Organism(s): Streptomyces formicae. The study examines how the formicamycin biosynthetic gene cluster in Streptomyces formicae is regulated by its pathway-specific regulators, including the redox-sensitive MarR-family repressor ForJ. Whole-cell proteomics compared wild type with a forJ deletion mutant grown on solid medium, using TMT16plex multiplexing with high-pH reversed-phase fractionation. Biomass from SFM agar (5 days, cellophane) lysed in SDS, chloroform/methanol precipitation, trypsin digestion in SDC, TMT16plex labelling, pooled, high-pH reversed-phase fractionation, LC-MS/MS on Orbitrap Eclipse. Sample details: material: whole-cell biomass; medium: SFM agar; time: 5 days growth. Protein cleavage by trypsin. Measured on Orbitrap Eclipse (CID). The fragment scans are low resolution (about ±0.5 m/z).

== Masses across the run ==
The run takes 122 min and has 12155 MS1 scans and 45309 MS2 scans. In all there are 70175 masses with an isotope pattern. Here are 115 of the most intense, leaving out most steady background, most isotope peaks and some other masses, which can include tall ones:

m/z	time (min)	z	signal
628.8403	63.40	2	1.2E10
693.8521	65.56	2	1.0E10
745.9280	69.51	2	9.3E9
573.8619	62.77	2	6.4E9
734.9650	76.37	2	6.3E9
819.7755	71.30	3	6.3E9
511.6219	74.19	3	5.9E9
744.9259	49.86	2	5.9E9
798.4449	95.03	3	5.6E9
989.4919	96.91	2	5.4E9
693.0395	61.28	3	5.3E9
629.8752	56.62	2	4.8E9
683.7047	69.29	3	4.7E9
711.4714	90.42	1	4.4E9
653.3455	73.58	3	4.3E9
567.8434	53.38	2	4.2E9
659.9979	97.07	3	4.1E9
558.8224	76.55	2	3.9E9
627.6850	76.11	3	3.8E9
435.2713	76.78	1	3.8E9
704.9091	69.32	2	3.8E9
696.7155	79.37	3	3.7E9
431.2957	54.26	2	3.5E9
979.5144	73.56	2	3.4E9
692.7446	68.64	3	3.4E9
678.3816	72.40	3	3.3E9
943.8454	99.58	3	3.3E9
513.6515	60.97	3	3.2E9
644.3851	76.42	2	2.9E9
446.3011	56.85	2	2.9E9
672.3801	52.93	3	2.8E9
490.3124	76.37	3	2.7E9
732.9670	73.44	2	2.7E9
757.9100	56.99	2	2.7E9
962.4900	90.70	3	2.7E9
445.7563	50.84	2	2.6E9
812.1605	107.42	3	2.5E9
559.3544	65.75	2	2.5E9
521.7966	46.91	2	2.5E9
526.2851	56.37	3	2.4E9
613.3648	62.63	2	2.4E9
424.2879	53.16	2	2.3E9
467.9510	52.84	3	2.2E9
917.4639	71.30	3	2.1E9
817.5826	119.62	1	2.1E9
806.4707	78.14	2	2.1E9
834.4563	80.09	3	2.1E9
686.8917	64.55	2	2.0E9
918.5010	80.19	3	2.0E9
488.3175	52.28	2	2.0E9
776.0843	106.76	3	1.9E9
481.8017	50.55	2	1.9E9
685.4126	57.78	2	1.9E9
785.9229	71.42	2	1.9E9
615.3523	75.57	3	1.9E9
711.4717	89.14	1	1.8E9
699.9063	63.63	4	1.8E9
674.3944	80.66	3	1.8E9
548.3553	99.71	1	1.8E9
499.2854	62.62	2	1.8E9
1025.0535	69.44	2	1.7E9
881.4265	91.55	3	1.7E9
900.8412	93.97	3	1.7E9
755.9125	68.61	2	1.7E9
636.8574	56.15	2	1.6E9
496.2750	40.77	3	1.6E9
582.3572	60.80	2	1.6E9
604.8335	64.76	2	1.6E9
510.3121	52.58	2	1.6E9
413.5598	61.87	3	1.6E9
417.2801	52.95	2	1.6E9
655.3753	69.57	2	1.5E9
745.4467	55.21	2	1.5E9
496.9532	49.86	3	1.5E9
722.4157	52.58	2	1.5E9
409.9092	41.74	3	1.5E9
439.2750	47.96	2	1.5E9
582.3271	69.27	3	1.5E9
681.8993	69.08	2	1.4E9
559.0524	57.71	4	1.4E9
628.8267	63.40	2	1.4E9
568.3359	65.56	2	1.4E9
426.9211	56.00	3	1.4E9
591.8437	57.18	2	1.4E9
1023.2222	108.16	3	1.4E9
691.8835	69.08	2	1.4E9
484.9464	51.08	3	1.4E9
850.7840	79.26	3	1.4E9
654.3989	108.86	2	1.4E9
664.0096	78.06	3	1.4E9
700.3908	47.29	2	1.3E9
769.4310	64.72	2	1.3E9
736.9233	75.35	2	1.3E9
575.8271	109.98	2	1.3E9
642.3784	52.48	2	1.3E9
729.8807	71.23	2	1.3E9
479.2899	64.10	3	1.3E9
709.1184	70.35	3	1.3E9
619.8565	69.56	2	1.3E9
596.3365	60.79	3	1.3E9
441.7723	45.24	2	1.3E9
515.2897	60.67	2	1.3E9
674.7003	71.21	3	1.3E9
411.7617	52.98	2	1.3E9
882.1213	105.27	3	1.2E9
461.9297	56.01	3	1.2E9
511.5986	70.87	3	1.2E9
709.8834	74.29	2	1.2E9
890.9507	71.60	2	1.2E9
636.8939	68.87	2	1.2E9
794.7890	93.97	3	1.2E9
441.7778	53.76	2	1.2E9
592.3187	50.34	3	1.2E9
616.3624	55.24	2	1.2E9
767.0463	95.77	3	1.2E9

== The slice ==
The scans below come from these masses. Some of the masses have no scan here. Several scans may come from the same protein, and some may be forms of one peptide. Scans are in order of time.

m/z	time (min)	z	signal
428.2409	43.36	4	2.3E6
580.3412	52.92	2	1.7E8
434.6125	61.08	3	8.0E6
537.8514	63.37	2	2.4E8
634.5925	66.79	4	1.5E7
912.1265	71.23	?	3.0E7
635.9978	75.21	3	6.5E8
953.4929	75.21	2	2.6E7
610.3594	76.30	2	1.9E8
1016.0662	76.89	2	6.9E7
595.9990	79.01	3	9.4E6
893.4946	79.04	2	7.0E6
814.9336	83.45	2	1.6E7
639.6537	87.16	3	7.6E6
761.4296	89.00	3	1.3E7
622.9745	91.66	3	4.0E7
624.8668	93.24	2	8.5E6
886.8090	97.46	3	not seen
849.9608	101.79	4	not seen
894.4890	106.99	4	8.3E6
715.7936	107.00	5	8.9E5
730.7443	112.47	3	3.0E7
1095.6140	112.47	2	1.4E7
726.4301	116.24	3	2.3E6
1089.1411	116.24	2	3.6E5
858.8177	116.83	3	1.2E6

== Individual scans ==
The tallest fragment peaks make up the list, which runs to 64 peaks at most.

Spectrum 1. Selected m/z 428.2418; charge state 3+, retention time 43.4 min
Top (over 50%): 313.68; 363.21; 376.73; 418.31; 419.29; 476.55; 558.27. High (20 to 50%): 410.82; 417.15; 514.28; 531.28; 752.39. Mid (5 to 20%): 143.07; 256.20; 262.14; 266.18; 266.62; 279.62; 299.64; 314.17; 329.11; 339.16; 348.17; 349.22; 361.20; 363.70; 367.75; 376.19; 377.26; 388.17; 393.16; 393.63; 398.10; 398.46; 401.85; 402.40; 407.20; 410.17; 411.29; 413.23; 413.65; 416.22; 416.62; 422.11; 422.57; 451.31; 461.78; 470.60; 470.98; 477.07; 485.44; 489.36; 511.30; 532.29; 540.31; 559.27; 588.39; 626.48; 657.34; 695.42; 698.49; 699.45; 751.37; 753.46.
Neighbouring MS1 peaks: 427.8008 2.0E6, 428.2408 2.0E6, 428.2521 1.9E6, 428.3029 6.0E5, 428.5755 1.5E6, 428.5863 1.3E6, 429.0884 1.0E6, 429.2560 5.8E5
Peak assignments: 262.14: y_2, 361.20: y_3, 751.37: y_7, 461.78: b_7++, 511.30: b_8++, 514.28: b_3-H2O, 402.40: b_6-H2O++, 348.17: a_1, 376.19: b_1 or y_7++
Putative peptide: [+304.2071]-AGVSAMTVSR [0.55]

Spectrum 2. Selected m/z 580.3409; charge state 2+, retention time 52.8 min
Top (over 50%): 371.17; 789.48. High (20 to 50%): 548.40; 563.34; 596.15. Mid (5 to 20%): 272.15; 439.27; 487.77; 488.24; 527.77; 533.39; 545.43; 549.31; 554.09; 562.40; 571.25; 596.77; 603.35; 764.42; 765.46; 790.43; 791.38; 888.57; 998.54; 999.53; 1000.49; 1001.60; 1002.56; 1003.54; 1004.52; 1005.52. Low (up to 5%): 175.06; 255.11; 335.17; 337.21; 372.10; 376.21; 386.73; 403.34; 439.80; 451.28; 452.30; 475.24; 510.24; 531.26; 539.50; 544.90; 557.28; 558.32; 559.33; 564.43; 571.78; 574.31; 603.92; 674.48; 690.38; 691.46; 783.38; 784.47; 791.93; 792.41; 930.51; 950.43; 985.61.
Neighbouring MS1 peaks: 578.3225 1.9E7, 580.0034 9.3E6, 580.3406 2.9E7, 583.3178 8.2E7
Peak assignments: 175.06: y_1, 272.15: y_2, 371.17: y_3, 557.28: y_5, 784.47: y_7, 376.21: b_1, 603.35: b_3, 674.48: b_4, 789.48: b_5, 888.57: b_6, 985.61: b_7, 255.11: y_2-NH3, 571.25: p-H2O++, 372.10: y_3 isotope, 790.43: b_5 isotope
Putative peptide: [+304.2071]-ANIADVPR [0.99]

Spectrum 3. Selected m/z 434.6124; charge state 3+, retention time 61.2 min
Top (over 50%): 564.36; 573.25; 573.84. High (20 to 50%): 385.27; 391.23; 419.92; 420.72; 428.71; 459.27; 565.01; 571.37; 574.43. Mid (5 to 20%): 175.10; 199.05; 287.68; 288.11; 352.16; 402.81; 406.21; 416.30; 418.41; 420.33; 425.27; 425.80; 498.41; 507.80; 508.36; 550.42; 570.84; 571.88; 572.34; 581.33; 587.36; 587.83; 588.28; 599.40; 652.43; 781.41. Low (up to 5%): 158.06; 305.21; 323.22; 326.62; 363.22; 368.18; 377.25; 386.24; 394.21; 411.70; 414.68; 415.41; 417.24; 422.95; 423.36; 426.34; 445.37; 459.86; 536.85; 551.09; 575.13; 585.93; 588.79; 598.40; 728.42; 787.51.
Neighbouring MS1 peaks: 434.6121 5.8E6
Peak assignments: 175.10: y_1, 385.27: y_3, 498.41: y_4, 599.40: y_5, 728.42: y_6, 418.41: b_1, 402.81: b_4++, 459.27: b_5++, 507.80: b_6++, 564.36: b_7++, 158.06: y_1-NH3, 428.71: p-H2O+++, 386.24: y_3 isotope
Putative peptide: [+304.2071]-LRETLPLR [0.99]

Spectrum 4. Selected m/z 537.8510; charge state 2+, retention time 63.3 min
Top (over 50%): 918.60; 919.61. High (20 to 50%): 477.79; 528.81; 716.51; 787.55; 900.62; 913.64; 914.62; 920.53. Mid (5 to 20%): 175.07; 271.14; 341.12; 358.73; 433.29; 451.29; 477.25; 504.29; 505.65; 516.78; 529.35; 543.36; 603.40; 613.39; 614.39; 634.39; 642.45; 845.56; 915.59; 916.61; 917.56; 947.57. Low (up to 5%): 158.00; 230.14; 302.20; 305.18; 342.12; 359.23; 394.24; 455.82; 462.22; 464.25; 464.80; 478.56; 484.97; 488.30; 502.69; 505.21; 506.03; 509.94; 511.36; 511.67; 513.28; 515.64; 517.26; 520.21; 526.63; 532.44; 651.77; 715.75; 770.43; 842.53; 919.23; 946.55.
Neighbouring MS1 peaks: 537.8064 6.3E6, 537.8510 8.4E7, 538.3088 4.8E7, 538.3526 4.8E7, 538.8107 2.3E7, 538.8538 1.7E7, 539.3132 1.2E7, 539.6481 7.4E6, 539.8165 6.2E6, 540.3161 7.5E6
Peak assignments: 175.07: y_1, 359.23: y_3, 543.36: y_5, 642.45: y_6, 433.29: b_1, 532.44: b_2, 603.40: b_3, 716.51: b_4, 787.55: b_5, 900.62: b_6, 271.14: y_2-NH3, 770.43: b_5-NH3, 504.29: a_2, 528.81: p-H2O++
Putative peptide: [+304.2071]-QVALALR [0.99]

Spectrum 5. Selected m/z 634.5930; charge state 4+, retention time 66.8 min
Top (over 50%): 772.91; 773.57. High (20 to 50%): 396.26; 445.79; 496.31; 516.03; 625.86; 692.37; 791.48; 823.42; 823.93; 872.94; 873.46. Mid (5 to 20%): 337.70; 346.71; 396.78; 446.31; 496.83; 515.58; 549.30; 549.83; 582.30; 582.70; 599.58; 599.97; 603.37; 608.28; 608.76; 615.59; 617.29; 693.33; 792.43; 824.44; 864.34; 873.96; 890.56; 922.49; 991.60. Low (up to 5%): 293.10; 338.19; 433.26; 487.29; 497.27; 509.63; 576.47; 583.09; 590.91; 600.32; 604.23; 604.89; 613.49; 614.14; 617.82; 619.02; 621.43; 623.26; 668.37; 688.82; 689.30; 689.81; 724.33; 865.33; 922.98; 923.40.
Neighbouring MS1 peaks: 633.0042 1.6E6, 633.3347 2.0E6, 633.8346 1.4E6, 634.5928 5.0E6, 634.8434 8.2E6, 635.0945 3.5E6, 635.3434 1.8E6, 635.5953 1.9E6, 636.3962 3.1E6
Peak assignments: 688.82: y_12++, 724.33: y_13++, 772.91: y_14++, 515.58: y_14+++, 823.42: y_15++, 549.30: y_15+++, 872.94: y_16++, 582.30: y_16+++, 922.49: y_17++, 615.59: y_17+++, 433.26: b_2, 621.43: b_4, 692.37: b_5, 791.48: b_6, 396.26: b_6++, 890.56: b_7, 445.79: b_7++, 991.60: b_8, 496.31: b_8++, 608.76: b_11++, 603.37: b_4-H2O, 693.33: b_5 isotope, 792.43: b_6 isotope
Putative peptide: [+304.2071]-AGTSAVVTPAGELDHHTADLLR [0.90]

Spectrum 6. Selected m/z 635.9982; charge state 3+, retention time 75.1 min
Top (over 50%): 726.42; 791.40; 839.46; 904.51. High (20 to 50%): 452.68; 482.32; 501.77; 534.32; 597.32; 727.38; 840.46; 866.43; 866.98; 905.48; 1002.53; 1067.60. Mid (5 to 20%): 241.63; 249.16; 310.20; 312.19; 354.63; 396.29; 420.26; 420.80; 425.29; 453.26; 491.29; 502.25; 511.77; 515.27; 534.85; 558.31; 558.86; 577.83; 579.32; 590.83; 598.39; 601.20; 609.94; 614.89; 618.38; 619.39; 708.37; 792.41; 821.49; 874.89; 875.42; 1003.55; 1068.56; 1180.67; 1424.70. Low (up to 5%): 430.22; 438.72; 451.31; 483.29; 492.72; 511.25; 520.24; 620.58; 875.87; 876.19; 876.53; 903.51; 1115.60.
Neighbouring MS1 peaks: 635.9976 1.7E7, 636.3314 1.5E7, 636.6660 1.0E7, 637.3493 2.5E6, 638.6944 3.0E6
Peak assignments: 312.19: y_2, 425.29: y_3, 482.32: y_4, 241.63: y_4++, 597.32: y_5, 726.42: y_6, 839.46: y_7, 420.26: y_7++, 1002.53: y_8, 501.77: y_8++, 1115.60: y_9, 558.31: y_9++, 491.29: b_1, 619.39: b_2, 310.20: b_2++, 791.40: b_4, 396.29: b_4++, 904.51: b_5, 1067.60: b_6, 534.32: b_6++, 1180.67: b_7, 590.83: b_7++, 1424.70: b_9, 866.43: b_12++, 579.32: y_5-H2O, 821.49: y_7-H2O, 708.37: y_12++ or y_6-H2O, 483.29: y_4 isotope, 598.39: y_5 isotope, 620.58: b_2 isotope, 727.38: y_6 isotope, 792.41: b_4 isotope, 840.46: y_7 isotope, 905.48: b_5 isotope, 1003.55: y_8 isotope, 1068.56: b_6 isotope
Putative peptide: [+304.2071]-WQGDLYLEDGLHR [0.99]

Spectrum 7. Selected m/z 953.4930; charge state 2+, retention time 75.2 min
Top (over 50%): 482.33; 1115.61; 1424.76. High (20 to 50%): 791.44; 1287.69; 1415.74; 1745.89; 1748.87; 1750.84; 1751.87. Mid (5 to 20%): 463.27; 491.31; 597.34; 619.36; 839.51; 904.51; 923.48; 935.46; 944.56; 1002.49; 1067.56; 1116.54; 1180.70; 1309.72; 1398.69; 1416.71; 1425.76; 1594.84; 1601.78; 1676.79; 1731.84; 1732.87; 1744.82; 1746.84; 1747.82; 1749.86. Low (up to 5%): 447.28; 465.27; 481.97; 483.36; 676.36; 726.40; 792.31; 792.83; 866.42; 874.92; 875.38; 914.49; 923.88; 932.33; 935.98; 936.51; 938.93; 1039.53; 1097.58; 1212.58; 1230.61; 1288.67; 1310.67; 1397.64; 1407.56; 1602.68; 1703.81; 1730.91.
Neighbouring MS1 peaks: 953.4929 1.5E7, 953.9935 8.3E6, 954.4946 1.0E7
The same neutral mass as scan 6, in a different charge state and at about the same time. Recurring here: that scan's b_9, b_12++, y_4, y_5, y_6, y_7, y_8 and y_9.
Peak assignments: 482.33: y_4, 597.34: y_5, 726.40: y_6, 839.51: y_7, 1002.49: y_8, 1115.61: y_9, 1230.61: y_10, 1287.69: y_11, 1415.74: y_12, 491.31: b_1, 619.36: b_2, 676.36: b_3, 791.44: b_4, 904.51: b_5, 1067.56: b_6, 1180.70: b_7, 1309.72: b_8, 1424.76: b_9, 1594.84: b_11, 1731.84: b_12, 866.42: b_12++, 465.27: y_4-NH3, 1097.58: y_9-H2O, 1212.58: y_10-H2O, 1397.64: y_12-H2O, 1398.69: y_12-NH3, 463.27: a_1, 1039.53: a_6, 1703.81: a_12, 944.56: p-H2O++, 483.36: y_4 isotope, 792.31: b_4 isotope, 1116.54: y_9 isotope, 1288.67: y_11 isotope, 1310.67: b_8 isotope, 1416.71: y_12 isotope, 1425.76: b_9 isotope, 1732.87: b_12 isotope
Putative peptide: [+304.2071]-WQGDLYLEDGLHR [0.99]

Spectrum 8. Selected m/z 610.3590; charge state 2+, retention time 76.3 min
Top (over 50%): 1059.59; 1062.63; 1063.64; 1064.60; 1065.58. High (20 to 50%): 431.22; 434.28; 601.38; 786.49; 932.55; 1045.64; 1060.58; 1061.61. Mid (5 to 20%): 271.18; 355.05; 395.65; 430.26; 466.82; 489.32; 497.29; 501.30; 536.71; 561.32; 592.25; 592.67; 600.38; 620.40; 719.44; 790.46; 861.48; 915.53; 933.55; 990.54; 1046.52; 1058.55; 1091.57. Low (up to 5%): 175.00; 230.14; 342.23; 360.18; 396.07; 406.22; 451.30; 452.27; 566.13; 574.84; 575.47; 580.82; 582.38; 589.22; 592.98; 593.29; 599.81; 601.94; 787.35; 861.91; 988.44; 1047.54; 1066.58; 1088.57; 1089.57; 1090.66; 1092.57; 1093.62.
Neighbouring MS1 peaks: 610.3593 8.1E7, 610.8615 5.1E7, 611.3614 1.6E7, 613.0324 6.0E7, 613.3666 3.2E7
Peak assignments: 175.00: y_1, 430.26: y_4, 501.30: y_5, 600.38: y_6, 786.49: y_7, 434.28: b_1, 620.40: b_2, 719.44: b_3, 790.46: b_4, 861.48: b_5, 932.55: b_6, 1045.64: b_7, 271.18: y_2-NH3, 342.23: y_3-NH3, 582.38: y_6-H2O, 406.22: a_1, 592.25: a_2, 601.38: p-H2O++, 787.35: y_7 isotope, 933.55: b_6 isotope, 1046.52: b_7 isotope
Putative peptide: [+304.2071]-EWVAAALR [0.99]

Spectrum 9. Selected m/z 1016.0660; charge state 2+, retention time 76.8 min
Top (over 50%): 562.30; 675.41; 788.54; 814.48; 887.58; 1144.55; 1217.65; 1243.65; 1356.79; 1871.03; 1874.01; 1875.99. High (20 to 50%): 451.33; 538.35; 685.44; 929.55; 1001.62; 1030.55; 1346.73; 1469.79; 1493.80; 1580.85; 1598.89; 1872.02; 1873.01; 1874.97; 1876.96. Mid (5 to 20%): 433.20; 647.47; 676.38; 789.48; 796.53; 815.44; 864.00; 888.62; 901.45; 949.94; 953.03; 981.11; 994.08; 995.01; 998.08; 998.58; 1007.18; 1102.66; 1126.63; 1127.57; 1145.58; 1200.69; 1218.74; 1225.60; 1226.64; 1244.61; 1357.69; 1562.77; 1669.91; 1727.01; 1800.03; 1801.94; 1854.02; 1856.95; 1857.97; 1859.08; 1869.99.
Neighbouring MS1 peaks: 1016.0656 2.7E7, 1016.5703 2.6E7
Peak assignments: 451.33: y_1, 538.35: y_2, 685.44: y_3, 814.48: y_4, 929.55: y_5, 1030.55: y_6, 1144.55: y_7, 1243.65: y_8, 1356.79: y_9, 1469.79: y_10, 1598.89: y_11, 1669.91: y_12, 433.20: b_2, 562.30: b_3, 675.41: b_4, 788.54: b_5, 887.58: b_6, 1001.62: b_7, 1102.66: b_8, 1217.65: b_9, 1346.73: b_10, 1493.80: b_11, 1580.85: b_12, 796.53: y_4-H2O, 1126.63: y_7-H2O, 1127.57: y_7-NH3, 1225.60: y_8-H2O, 1200.69: b_9-NH3, 1562.77: b_12-H2O, 647.47: a_4, 1007.18: p-H2O++, 676.38: b_4 isotope, 789.48: b_5 isotope, 815.44: y_4 isotope, 888.62: b_6 isotope, 1145.58: y_7 isotope, 1218.74: b_9 isotope, 1244.61: y_8 isotope, 1357.69: y_9 isotope
Putative peptide: [+304.2071]-GAEIIVNTDEFSK[+304.2071] [0.99]

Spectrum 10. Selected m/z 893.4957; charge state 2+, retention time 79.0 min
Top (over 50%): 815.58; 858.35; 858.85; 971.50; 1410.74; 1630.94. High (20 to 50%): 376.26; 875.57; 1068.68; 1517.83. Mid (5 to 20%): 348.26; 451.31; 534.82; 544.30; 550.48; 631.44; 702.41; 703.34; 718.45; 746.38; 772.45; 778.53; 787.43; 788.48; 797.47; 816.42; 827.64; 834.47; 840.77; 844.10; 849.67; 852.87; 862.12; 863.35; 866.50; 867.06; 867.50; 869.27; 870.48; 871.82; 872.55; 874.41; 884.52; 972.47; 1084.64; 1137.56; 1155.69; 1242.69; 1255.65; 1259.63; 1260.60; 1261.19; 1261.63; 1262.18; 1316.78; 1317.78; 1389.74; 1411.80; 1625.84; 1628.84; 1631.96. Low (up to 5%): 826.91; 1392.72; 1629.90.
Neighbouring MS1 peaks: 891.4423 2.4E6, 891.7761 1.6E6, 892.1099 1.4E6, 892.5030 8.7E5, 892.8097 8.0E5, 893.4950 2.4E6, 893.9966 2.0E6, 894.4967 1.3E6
Peak assignments: 631.44: y_5, 718.45: y_6, 874.41: y_8, 971.50: y_9, 1084.64: y_10, 1410.74: y_14, 376.26: b_1, 702.41: b_5, 815.58: b_6, 1068.68: b_9, 1155.69: b_10, 1389.74: b_12, 1517.83: b_13, 1630.94: b_14, 1392.72: y_14-H2O, 797.47: b_6-H2O, 1137.56: b_10-H2O, 348.26: a_1, 787.43: a_6, 544.30: y_4 or b_3, 1242.69: y_12 or b_11, 884.52: p-H2O++, 816.42: b_6 isotope, 972.47: y_9 isotope, 1411.80: y_14 isotope, 1631.96: b_14 isotope
Putative peptide: [+304.2071]-APAGTLPGVSSFQLH [0.99]

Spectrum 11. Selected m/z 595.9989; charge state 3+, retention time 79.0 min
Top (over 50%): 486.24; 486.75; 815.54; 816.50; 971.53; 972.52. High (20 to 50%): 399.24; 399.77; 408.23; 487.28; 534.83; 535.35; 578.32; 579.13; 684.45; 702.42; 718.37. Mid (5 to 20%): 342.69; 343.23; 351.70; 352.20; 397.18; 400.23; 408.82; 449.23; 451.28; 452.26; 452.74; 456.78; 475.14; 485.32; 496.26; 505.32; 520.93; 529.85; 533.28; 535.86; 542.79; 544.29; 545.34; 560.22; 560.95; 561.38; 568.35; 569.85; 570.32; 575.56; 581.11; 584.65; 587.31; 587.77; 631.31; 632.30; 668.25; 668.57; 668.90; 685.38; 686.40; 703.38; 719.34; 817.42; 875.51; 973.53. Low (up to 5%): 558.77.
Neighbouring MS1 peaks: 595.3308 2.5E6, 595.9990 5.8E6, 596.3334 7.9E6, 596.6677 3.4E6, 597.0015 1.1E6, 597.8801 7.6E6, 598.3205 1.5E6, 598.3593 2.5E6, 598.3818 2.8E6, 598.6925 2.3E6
The same neutral mass as scan 10, at another charge and at about the same time. The peaks in common include scan 10's b_5, b_6, y_5, y_6 and y_9.
Peak assignments: 397.18: y_3, 544.29: y_4, 631.31: y_5, 718.37: y_6, 971.53: y_9, 486.24: y_9++, 542.79: y_10++, 702.42: b_5, 815.54: b_6, 456.78: b_7++, 485.32: b_8++, 534.83: b_9++, 578.32: b_10++, 684.45: b_5-H2O, 703.38: b_5 isotope, 719.34: y_6 isotope
Putative peptide: [+304.2071]-APAGTLPGVSSFQLH [0.99]

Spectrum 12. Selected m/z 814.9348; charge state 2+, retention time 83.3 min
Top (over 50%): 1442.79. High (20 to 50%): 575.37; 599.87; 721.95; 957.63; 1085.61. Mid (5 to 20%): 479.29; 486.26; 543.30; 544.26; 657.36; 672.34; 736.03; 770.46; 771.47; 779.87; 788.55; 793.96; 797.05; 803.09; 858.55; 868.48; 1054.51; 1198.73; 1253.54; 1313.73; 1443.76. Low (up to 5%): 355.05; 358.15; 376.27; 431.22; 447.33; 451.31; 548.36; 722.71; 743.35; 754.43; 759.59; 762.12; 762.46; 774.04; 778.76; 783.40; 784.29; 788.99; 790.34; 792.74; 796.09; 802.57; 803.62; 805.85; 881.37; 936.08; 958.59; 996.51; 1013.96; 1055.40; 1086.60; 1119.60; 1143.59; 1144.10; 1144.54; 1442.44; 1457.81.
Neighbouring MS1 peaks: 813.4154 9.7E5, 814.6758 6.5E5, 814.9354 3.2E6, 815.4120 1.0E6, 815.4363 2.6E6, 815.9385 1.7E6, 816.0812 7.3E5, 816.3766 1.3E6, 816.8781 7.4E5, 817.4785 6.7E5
Peak assignments: 431.22: y_4, 544.26: y_5, 771.47: y_7, 1054.51: y_9, 1253.54: y_12, 376.27: b_1, 447.33: b_2, 575.37: b_4, 858.55: b_6, 1085.61: b_8, 1198.73: b_9, 1313.73: b_10, 1442.79: b_11, 754.43: y_7-NH3, 486.26: b_3-H2O, 672.34: y_6 or b_5, 957.63: y_8 or b_7, 1055.40: y_9 isotope, 1086.60: b_8 isotope, 1443.76: b_11 isotope
Putative peptide: [+304.2071]-AAGAPWVQLDEPA [0.99]

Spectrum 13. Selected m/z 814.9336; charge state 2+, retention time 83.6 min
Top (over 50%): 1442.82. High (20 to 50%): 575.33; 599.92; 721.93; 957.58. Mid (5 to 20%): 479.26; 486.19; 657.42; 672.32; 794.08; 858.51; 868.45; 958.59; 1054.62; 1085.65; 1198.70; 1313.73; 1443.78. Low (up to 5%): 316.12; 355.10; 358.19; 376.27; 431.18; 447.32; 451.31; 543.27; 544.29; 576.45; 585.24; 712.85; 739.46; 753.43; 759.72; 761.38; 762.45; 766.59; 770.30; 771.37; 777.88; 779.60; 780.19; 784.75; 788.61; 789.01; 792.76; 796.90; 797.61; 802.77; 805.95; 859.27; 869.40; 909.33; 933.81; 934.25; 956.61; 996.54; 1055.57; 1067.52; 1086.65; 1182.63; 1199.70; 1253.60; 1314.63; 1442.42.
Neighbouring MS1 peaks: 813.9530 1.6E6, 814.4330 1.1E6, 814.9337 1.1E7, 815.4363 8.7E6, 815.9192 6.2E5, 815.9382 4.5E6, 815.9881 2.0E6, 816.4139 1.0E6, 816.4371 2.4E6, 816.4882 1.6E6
The same precursor as scan 12 and at about the same time. Shared peaks include that scan's b_9, b_10, b_11, y_4, y_5, y_7, y_9 and y_12.
Peak assignments: 316.12: y_3, 431.18: y_4, 544.29: y_5, 771.37: y_7, 1054.62: y_9, 1182.63: y_11, 1253.60: y_12, 376.27: b_1, 447.32: b_2, 575.33: b_4, 858.51: b_6, 1085.65: b_8, 1198.70: b_9, 1313.73: b_10, 1442.82: b_11, 486.19: b_3-H2O, 672.32: y_6 or b_5, 957.58: y_8 or b_7, 576.45: b_4 isotope, 1055.57: y_9 isotope, 1086.65: b_8 isotope, 1199.70: b_9 isotope, 1314.63: b_10 isotope, 1443.78: b_11 isotope
Putative peptide: [+304.2071]-AAGAPWVQLDEPA [0.99]

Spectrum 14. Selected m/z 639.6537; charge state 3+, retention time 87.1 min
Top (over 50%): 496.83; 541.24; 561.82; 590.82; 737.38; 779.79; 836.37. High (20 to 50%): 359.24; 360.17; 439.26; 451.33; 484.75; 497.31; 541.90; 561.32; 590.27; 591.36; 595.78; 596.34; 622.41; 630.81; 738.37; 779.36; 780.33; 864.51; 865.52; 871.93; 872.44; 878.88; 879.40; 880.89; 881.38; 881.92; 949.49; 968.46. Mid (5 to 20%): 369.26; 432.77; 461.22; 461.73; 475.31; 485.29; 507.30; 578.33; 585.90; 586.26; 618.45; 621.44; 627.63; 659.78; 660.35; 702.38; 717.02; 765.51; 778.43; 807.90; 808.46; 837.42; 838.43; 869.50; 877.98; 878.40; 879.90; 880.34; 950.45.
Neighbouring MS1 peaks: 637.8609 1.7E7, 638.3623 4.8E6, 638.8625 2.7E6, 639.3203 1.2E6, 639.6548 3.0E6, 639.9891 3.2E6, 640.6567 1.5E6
Peak assignments: 360.17: y_4, 507.30: y_5, 622.41: y_6, 737.38: y_7, 369.26: y_7++, 949.49: y_9, 475.31: y_9++, 869.50: b_5, 968.46: b_6, 541.24: b_7++, 590.82: b_8++, 779.79: b_11++, 807.90: b_12++, 871.93: b_14++, 836.37: y_8 or b_13++, 738.37: y_7 isotope
Putative peptide: [+304.2071]-FAADC[+57.0215]VLVDDFGGAR [0.99]

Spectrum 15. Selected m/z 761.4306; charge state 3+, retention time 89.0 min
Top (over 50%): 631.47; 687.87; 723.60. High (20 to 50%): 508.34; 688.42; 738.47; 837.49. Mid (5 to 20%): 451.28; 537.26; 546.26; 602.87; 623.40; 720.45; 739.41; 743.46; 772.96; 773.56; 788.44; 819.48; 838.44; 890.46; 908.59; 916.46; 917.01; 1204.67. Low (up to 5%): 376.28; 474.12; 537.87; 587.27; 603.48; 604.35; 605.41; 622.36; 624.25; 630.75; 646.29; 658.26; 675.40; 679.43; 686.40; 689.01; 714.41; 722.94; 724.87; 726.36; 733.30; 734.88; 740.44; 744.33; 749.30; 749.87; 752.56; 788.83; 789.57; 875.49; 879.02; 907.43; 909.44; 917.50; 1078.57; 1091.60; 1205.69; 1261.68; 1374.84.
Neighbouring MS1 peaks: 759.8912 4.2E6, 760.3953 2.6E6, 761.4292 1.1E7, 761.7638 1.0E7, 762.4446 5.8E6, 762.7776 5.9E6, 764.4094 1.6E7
Peak assignments: 451.28: y_1, 508.34: y_2, 623.40: y_3, 738.47: y_4, 837.49: y_5, 908.59: y_6, 1078.57: y_8, 604.35: b_3, 675.40: b_4, 788.44: b_5, 875.49: b_6, 1091.60: b_8, 1204.67: b_9, 602.87: b_9++, 1261.68: b_10, 631.47: b_10++, 1374.84: b_11, 687.87: b_11++, 723.60: b_12++, 772.96: b_13++, 720.45: y_4-H2O, 819.48: y_5-H2O, 890.46: y_6-H2O, 622.36: b_10-H2O++, 624.25: y_3 isotope, 739.41: y_4 isotope, 838.44: y_5 isotope, 909.44: y_6 isotope, 1205.69: b_9 isotope
Putative peptide: [+304.2071]-EAVALSSELGLAVDDGK[+304.2071] [0.99]

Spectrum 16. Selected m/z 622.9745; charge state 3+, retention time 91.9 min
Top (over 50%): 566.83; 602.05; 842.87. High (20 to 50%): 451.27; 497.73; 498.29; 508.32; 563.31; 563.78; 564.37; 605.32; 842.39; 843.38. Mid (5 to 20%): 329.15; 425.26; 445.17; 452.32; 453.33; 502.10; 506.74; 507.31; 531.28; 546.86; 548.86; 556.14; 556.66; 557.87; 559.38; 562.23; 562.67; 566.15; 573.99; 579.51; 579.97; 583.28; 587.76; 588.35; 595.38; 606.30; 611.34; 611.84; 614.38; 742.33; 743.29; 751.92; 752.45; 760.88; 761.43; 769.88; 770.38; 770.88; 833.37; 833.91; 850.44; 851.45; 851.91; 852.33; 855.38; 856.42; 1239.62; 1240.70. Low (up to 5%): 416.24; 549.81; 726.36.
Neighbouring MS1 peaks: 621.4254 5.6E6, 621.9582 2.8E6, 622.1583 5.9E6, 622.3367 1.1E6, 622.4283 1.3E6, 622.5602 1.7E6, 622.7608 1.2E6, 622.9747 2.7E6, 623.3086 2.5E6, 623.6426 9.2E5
Peak assignments: no ion series assigned
Putative peptide: unidentified

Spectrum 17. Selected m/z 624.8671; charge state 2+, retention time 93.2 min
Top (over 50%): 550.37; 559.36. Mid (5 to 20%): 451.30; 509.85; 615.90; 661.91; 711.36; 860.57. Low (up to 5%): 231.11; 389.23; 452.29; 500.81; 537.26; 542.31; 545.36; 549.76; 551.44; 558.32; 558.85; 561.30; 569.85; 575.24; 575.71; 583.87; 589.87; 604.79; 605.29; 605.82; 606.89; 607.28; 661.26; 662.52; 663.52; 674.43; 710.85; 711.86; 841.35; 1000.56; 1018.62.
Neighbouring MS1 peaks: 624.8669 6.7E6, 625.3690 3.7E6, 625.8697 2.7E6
Peak assignments: 575.24: y_5, 674.43: b_3, 860.57: b_4, 1018.62: b_6, 615.90: p-H2O++
Putative peptide: [+304.2071]-QQLWGTVL [0.70]

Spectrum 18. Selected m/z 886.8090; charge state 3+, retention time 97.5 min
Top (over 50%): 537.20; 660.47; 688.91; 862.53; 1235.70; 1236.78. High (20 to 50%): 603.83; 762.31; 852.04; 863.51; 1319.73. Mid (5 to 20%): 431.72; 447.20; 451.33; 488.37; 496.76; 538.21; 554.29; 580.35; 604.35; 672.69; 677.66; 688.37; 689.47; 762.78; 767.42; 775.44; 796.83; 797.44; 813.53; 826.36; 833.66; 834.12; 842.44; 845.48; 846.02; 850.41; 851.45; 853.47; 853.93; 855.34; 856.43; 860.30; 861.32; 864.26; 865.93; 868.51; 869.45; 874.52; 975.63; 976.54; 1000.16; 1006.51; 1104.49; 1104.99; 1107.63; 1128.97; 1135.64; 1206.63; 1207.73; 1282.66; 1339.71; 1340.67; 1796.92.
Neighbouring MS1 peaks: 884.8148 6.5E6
Peak assignments: 451.33: y_1, 580.35: y_2, 862.53: y_5, 431.72: y_5++, 975.63: y_6, 488.37: y_6++, 1135.64: y_7, 1282.66: y_8, 1339.71: y_9, 496.76: b_6++, 1107.63: b_7, 554.29: b_7++, 1206.63: b_8, 603.83: b_8++, 1319.73: b_9, 660.47: b_9++, 688.91: b_10++, 762.31: b_11++, 842.44: b_12++, 1796.92: b_13, 1104.99: b_17++, 845.48: y_5-NH3, 767.42: y_11-H2O++, 874.52: y_13-H2O++, 833.66: b_12-H2O++, 863.51: y_5 isotope, 976.54: y_6 isotope, 1207.73: b_8 isotope, 1340.67: y_9 isotope
Putative peptide: [+304.2071]-TTWAEVDVIGFC[+57.0215]LPANEK[+304.2071] [0.99]

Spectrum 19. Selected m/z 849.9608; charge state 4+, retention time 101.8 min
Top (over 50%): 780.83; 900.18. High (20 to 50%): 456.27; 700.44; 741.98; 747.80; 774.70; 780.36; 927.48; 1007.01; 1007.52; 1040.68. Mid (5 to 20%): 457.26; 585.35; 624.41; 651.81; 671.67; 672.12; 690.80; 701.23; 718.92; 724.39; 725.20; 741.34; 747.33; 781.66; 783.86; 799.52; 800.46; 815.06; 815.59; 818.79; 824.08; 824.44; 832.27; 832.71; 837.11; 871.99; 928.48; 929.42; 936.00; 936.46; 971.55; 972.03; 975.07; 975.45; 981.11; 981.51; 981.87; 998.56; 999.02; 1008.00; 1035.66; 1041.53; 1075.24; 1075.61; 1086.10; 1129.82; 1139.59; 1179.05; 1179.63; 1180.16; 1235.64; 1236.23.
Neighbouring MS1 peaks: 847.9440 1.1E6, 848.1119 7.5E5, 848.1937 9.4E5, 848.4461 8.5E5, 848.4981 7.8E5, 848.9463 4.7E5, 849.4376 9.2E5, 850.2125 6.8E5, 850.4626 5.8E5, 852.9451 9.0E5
Peak assignments: 456.27: y_4, 585.35: y_5, 700.44: y_6, 799.52: y_7, 927.48: y_8, 1040.68: y_9, 1139.59: y_10, 815.06: b_12++, 936.00: b_14++, 971.55: b_15++, 1007.52: b_16++, 1035.66: b_17++, 1086.10: b_18++, 1129.82: b_19++, 1179.05: b_20++, 1235.64: b_21++, 457.26: y_4 isotope, 928.48: y_8 isotope, 1041.53: y_9 isotope
Putative peptide: [+304.2071]-QVALALRDEVNDLEAAGTSVIQVDEPALR [0.99]

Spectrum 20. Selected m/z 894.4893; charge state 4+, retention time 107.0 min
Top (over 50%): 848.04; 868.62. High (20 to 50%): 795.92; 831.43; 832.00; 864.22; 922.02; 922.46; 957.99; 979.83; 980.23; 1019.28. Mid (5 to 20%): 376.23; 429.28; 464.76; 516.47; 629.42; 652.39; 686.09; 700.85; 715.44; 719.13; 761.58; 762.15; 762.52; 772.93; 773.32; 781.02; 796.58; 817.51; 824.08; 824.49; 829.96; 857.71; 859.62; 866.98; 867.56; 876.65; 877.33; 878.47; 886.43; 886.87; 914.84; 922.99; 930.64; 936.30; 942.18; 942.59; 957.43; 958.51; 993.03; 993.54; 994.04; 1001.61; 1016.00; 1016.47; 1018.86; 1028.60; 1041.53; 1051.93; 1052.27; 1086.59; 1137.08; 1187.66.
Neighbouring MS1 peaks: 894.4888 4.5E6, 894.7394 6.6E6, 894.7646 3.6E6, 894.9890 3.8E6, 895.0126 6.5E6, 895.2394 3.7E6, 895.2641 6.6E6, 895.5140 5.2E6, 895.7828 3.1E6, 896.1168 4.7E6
Peak assignments: 761.58: y_4, 715.44: y_12++, 886.87: y_15++, 922.02: y_16++, 993.54: y_18++, 1028.60: y_19++, 1086.59: y_20++, 1137.08: y_21++, 376.23: b_1, 866.98: b_15++, 1016.00: b_18++, 1187.66: b_21++, 1041.53: b_8 or y_8-H2O
Putative peptide: [+304.2071]-APVDGLALDFTDAAAANLDDLAAAGGLPGK[+304.2071]R [0.99]

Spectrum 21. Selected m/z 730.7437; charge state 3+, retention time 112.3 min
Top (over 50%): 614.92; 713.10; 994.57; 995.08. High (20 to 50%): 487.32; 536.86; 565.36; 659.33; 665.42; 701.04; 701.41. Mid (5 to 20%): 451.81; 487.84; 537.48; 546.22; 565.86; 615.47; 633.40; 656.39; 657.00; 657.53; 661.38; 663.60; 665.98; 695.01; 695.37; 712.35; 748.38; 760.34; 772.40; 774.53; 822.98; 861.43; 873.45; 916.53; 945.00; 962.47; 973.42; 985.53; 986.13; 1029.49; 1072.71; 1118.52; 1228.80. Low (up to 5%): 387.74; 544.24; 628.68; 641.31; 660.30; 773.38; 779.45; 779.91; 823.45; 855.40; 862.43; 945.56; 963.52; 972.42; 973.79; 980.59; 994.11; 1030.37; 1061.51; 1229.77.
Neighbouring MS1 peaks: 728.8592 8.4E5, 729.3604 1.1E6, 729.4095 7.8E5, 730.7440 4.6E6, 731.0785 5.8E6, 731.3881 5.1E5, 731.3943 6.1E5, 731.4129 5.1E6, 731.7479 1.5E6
Peak assignments: 546.22: y_5, 748.38: y_7, 861.43: y_8, 962.47: y_9, 1061.51: y_10, 1118.52: y_11, 661.38: b_4, 774.53: b_5, 487.32: b_7++, 1072.71: b_8, 536.86: b_8++, 565.36: b_9++, 1228.80: b_10, 614.92: b_10++, 665.42: b_11++, 779.45: b_13++, 822.98: b_14++, 945.00: b_16++, 994.57: b_17++, 656.39: b_11-H2O++, 713.10: b_12-H2O++, 985.53: b_17-H2O++, 862.43: y_8 isotope, 963.52: y_9 isotope, 1229.77: b_10 isotope
Putative peptide: [+304.2071]-VASVIQAVGVTLDSEDVLA [0.90]

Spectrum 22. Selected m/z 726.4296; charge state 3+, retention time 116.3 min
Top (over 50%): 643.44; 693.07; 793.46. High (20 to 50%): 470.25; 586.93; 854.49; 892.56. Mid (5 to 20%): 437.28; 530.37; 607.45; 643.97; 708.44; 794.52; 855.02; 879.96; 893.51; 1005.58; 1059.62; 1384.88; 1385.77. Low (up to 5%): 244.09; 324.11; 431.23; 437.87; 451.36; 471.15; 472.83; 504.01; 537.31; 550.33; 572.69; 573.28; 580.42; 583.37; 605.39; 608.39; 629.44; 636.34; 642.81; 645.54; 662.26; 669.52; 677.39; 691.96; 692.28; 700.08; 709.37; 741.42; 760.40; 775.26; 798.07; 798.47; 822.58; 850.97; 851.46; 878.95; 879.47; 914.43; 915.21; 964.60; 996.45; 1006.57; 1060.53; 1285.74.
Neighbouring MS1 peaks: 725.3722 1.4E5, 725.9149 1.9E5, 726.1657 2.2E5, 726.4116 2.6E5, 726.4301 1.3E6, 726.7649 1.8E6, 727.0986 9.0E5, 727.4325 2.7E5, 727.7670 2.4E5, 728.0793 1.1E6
Peak assignments: 244.09: y_3, 470.25: y_5, 793.46: y_8, 892.56: y_9, 1005.58: y_10, 760.40: b_4, 472.83: b_6++, 1059.62: b_7, 530.37: b_7++, 586.93: b_8++, 1285.74: b_9, 643.44: b_9++, 1384.88: b_10, 693.07: b_10++, 798.07: b_12++, 854.49: b_13++, 471.15: y_5 isotope, 794.52: y_8 isotope, 893.51: y_9 isotope, 1006.57: y_10 isotope, 1060.53: b_7 isotope, 1385.77: b_10 isotope
Putative peptide: [+304.2071]-QVDLLADLIVPLLPEGPA [0.90]

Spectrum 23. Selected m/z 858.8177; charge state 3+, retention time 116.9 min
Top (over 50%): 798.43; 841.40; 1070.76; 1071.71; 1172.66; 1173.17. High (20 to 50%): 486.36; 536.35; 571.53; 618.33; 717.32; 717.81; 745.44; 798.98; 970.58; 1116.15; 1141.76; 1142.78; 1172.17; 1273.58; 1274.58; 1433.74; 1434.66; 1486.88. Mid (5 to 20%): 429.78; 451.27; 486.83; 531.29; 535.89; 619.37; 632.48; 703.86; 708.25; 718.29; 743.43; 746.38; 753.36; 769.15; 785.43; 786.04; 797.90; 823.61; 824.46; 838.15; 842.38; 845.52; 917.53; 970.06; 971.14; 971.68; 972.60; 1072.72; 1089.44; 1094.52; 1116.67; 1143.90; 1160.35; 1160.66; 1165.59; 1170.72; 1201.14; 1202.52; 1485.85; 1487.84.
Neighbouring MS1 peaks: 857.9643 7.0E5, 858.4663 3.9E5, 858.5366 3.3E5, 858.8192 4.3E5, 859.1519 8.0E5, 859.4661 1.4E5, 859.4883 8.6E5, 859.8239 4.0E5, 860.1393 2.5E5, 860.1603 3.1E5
Peak assignments: 531.29: y_5, 618.33: y_6, 1094.52: y_10, 1433.74: y_13, 717.81: y_13++, 753.36: y_14++, 632.48: b_3, 745.44: b_4, 1070.76: b_7, 1141.76: b_8, 1172.17: b_19++, 1201.14: b_20++, 970.06: b_15-H2O++, 746.38: b_4 isotope
Putative peptide: [+304.2071]-VLDILLVAPELEM[+15.9949]TVSDALGR [0.90]

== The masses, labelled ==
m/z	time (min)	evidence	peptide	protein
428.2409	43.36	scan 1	[+304.2071]-AGVSAMTVSR (uncertain)	LacI family transcriptional regulator (A0A291Q196), if the peptide is right
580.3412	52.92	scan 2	[+304.2071]-ANIADVPR	2-oxoglutarate oxidoreductase, alpha subunit (A0A291QDR7)
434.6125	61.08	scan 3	[+304.2071]-LRETLPLR	metE
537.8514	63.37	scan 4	[+304.2071]-QVALALR	metE
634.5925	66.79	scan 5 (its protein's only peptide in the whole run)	[+304.2071]-AGTSAVVTPAGELDHHTADLLR	Anti-sigma factor antagonist (A0A291Q964) (rests on one peptide)
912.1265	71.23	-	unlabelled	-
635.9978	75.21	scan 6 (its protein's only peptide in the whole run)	[+304.2071]-WQGDLYLEDGLHR	Type II toxin-antitoxin system VapB family antitoxin (A0ABY3WTW7) (rests on one peptide)
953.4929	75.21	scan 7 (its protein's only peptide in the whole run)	[+304.2071]-WQGDLYLEDGLHR	Type II toxin-antitoxin system VapB family antitoxin (A0ABY3WTW7) (rests on one peptide)
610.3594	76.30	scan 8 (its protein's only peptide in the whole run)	[+304.2071]-EWVAAALR	Putative DNA-binding protein (A0A291QDK3) (rests on one peptide)
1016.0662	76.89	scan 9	[+304.2071]-GAEIIVNTDEFSK[+304.2071]	2-oxoglutarate oxidoreductase, alpha subunit (A0A291QDR7)
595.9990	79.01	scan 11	[+304.2071]-APAGTLPGVSSFQLH	2-oxoglutarate oxidoreductase, alpha subunit (A0A291QDR7)
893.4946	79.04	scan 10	[+304.2071]-APAGTLPGVSSFQLH	2-oxoglutarate oxidoreductase, alpha subunit (A0A291QDR7)
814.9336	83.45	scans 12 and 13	[+304.2071]-AAGAPWVQLDEPA	metE
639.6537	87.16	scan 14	[+304.2071]-FAADC[+57.0215]VLVDDFGGAR	LacI family transcriptional regulator (A0A291Q196)
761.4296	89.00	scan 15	[+304.2071]-EAVALSSELGLAVDDGK[+304.2071]	Uncharacterized protein (A0A291QAE1)
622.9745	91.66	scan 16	unlabelled	-
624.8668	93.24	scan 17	[+304.2071]-QQLWGTVL (uncertain)	ahpD, if the peptide is right
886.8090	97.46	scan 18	[+304.2071]-TTWAEVDVIGFC[+57.0215]LPANEK[+304.2071]	era
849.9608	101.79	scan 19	[+304.2071]-QVALALRDEVNDLEAAGTSVIQVDEPALR	metE
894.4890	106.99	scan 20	[+304.2071]-APVDGLALDFTDAAAANLDDLAAAGGLPGK[+304.2071]R	metE
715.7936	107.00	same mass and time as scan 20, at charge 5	[+304.2071]-APVDGLALDFTDAAAANLDDLAAAGGLPGK[+304.2071]R	metE
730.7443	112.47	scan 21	[+304.2071]-VASVIQAVGVTLDSEDVLA	ahpD
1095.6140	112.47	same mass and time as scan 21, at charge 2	[+304.2071]-VASVIQAVGVTLDSEDVLA	ahpD
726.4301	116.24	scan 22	[+304.2071]-QVDLLADLIVPLLPEGPA	era
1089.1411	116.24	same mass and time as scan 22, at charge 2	[+304.2071]-QVDLLADLIVPLLPEGPA	era
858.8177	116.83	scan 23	[+304.2071]-VLDILLVAPELEM[+15.9949]TVSDALGR	Uncharacterized protein (A0A291QAE1)

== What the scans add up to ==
- Scans 2, 9, 10 and 11: 3 peptides of 2-oxoglutarate oxidoreductase, alpha subunit (KY5_4744c, A0A291QDR7). These scans cover residues 77-91 and 117-137 of its 642 residues.
- Scans 3, 4, 12, 13, 19 and 20: 5 peptides of 5-methyltetrahydropteroyltriglutamate--homocysteine methyltransferase (metE, A0A291QLD3). These scans cover residues 206-218, 266-296 and 591-625 of its 772 residues.
- Scans 15 and 23: 2 peptides of Uncharacterized protein (KY5_3641c, A0A291QAE1). These scans cover residues 109-125 and 261-281 of its 525 residues.
- Scans 18 and 22: 2 peptides of GTPase Era (era, A0A291Q827). These scans cover residues 96-113 and 179-196 of its 320 residues.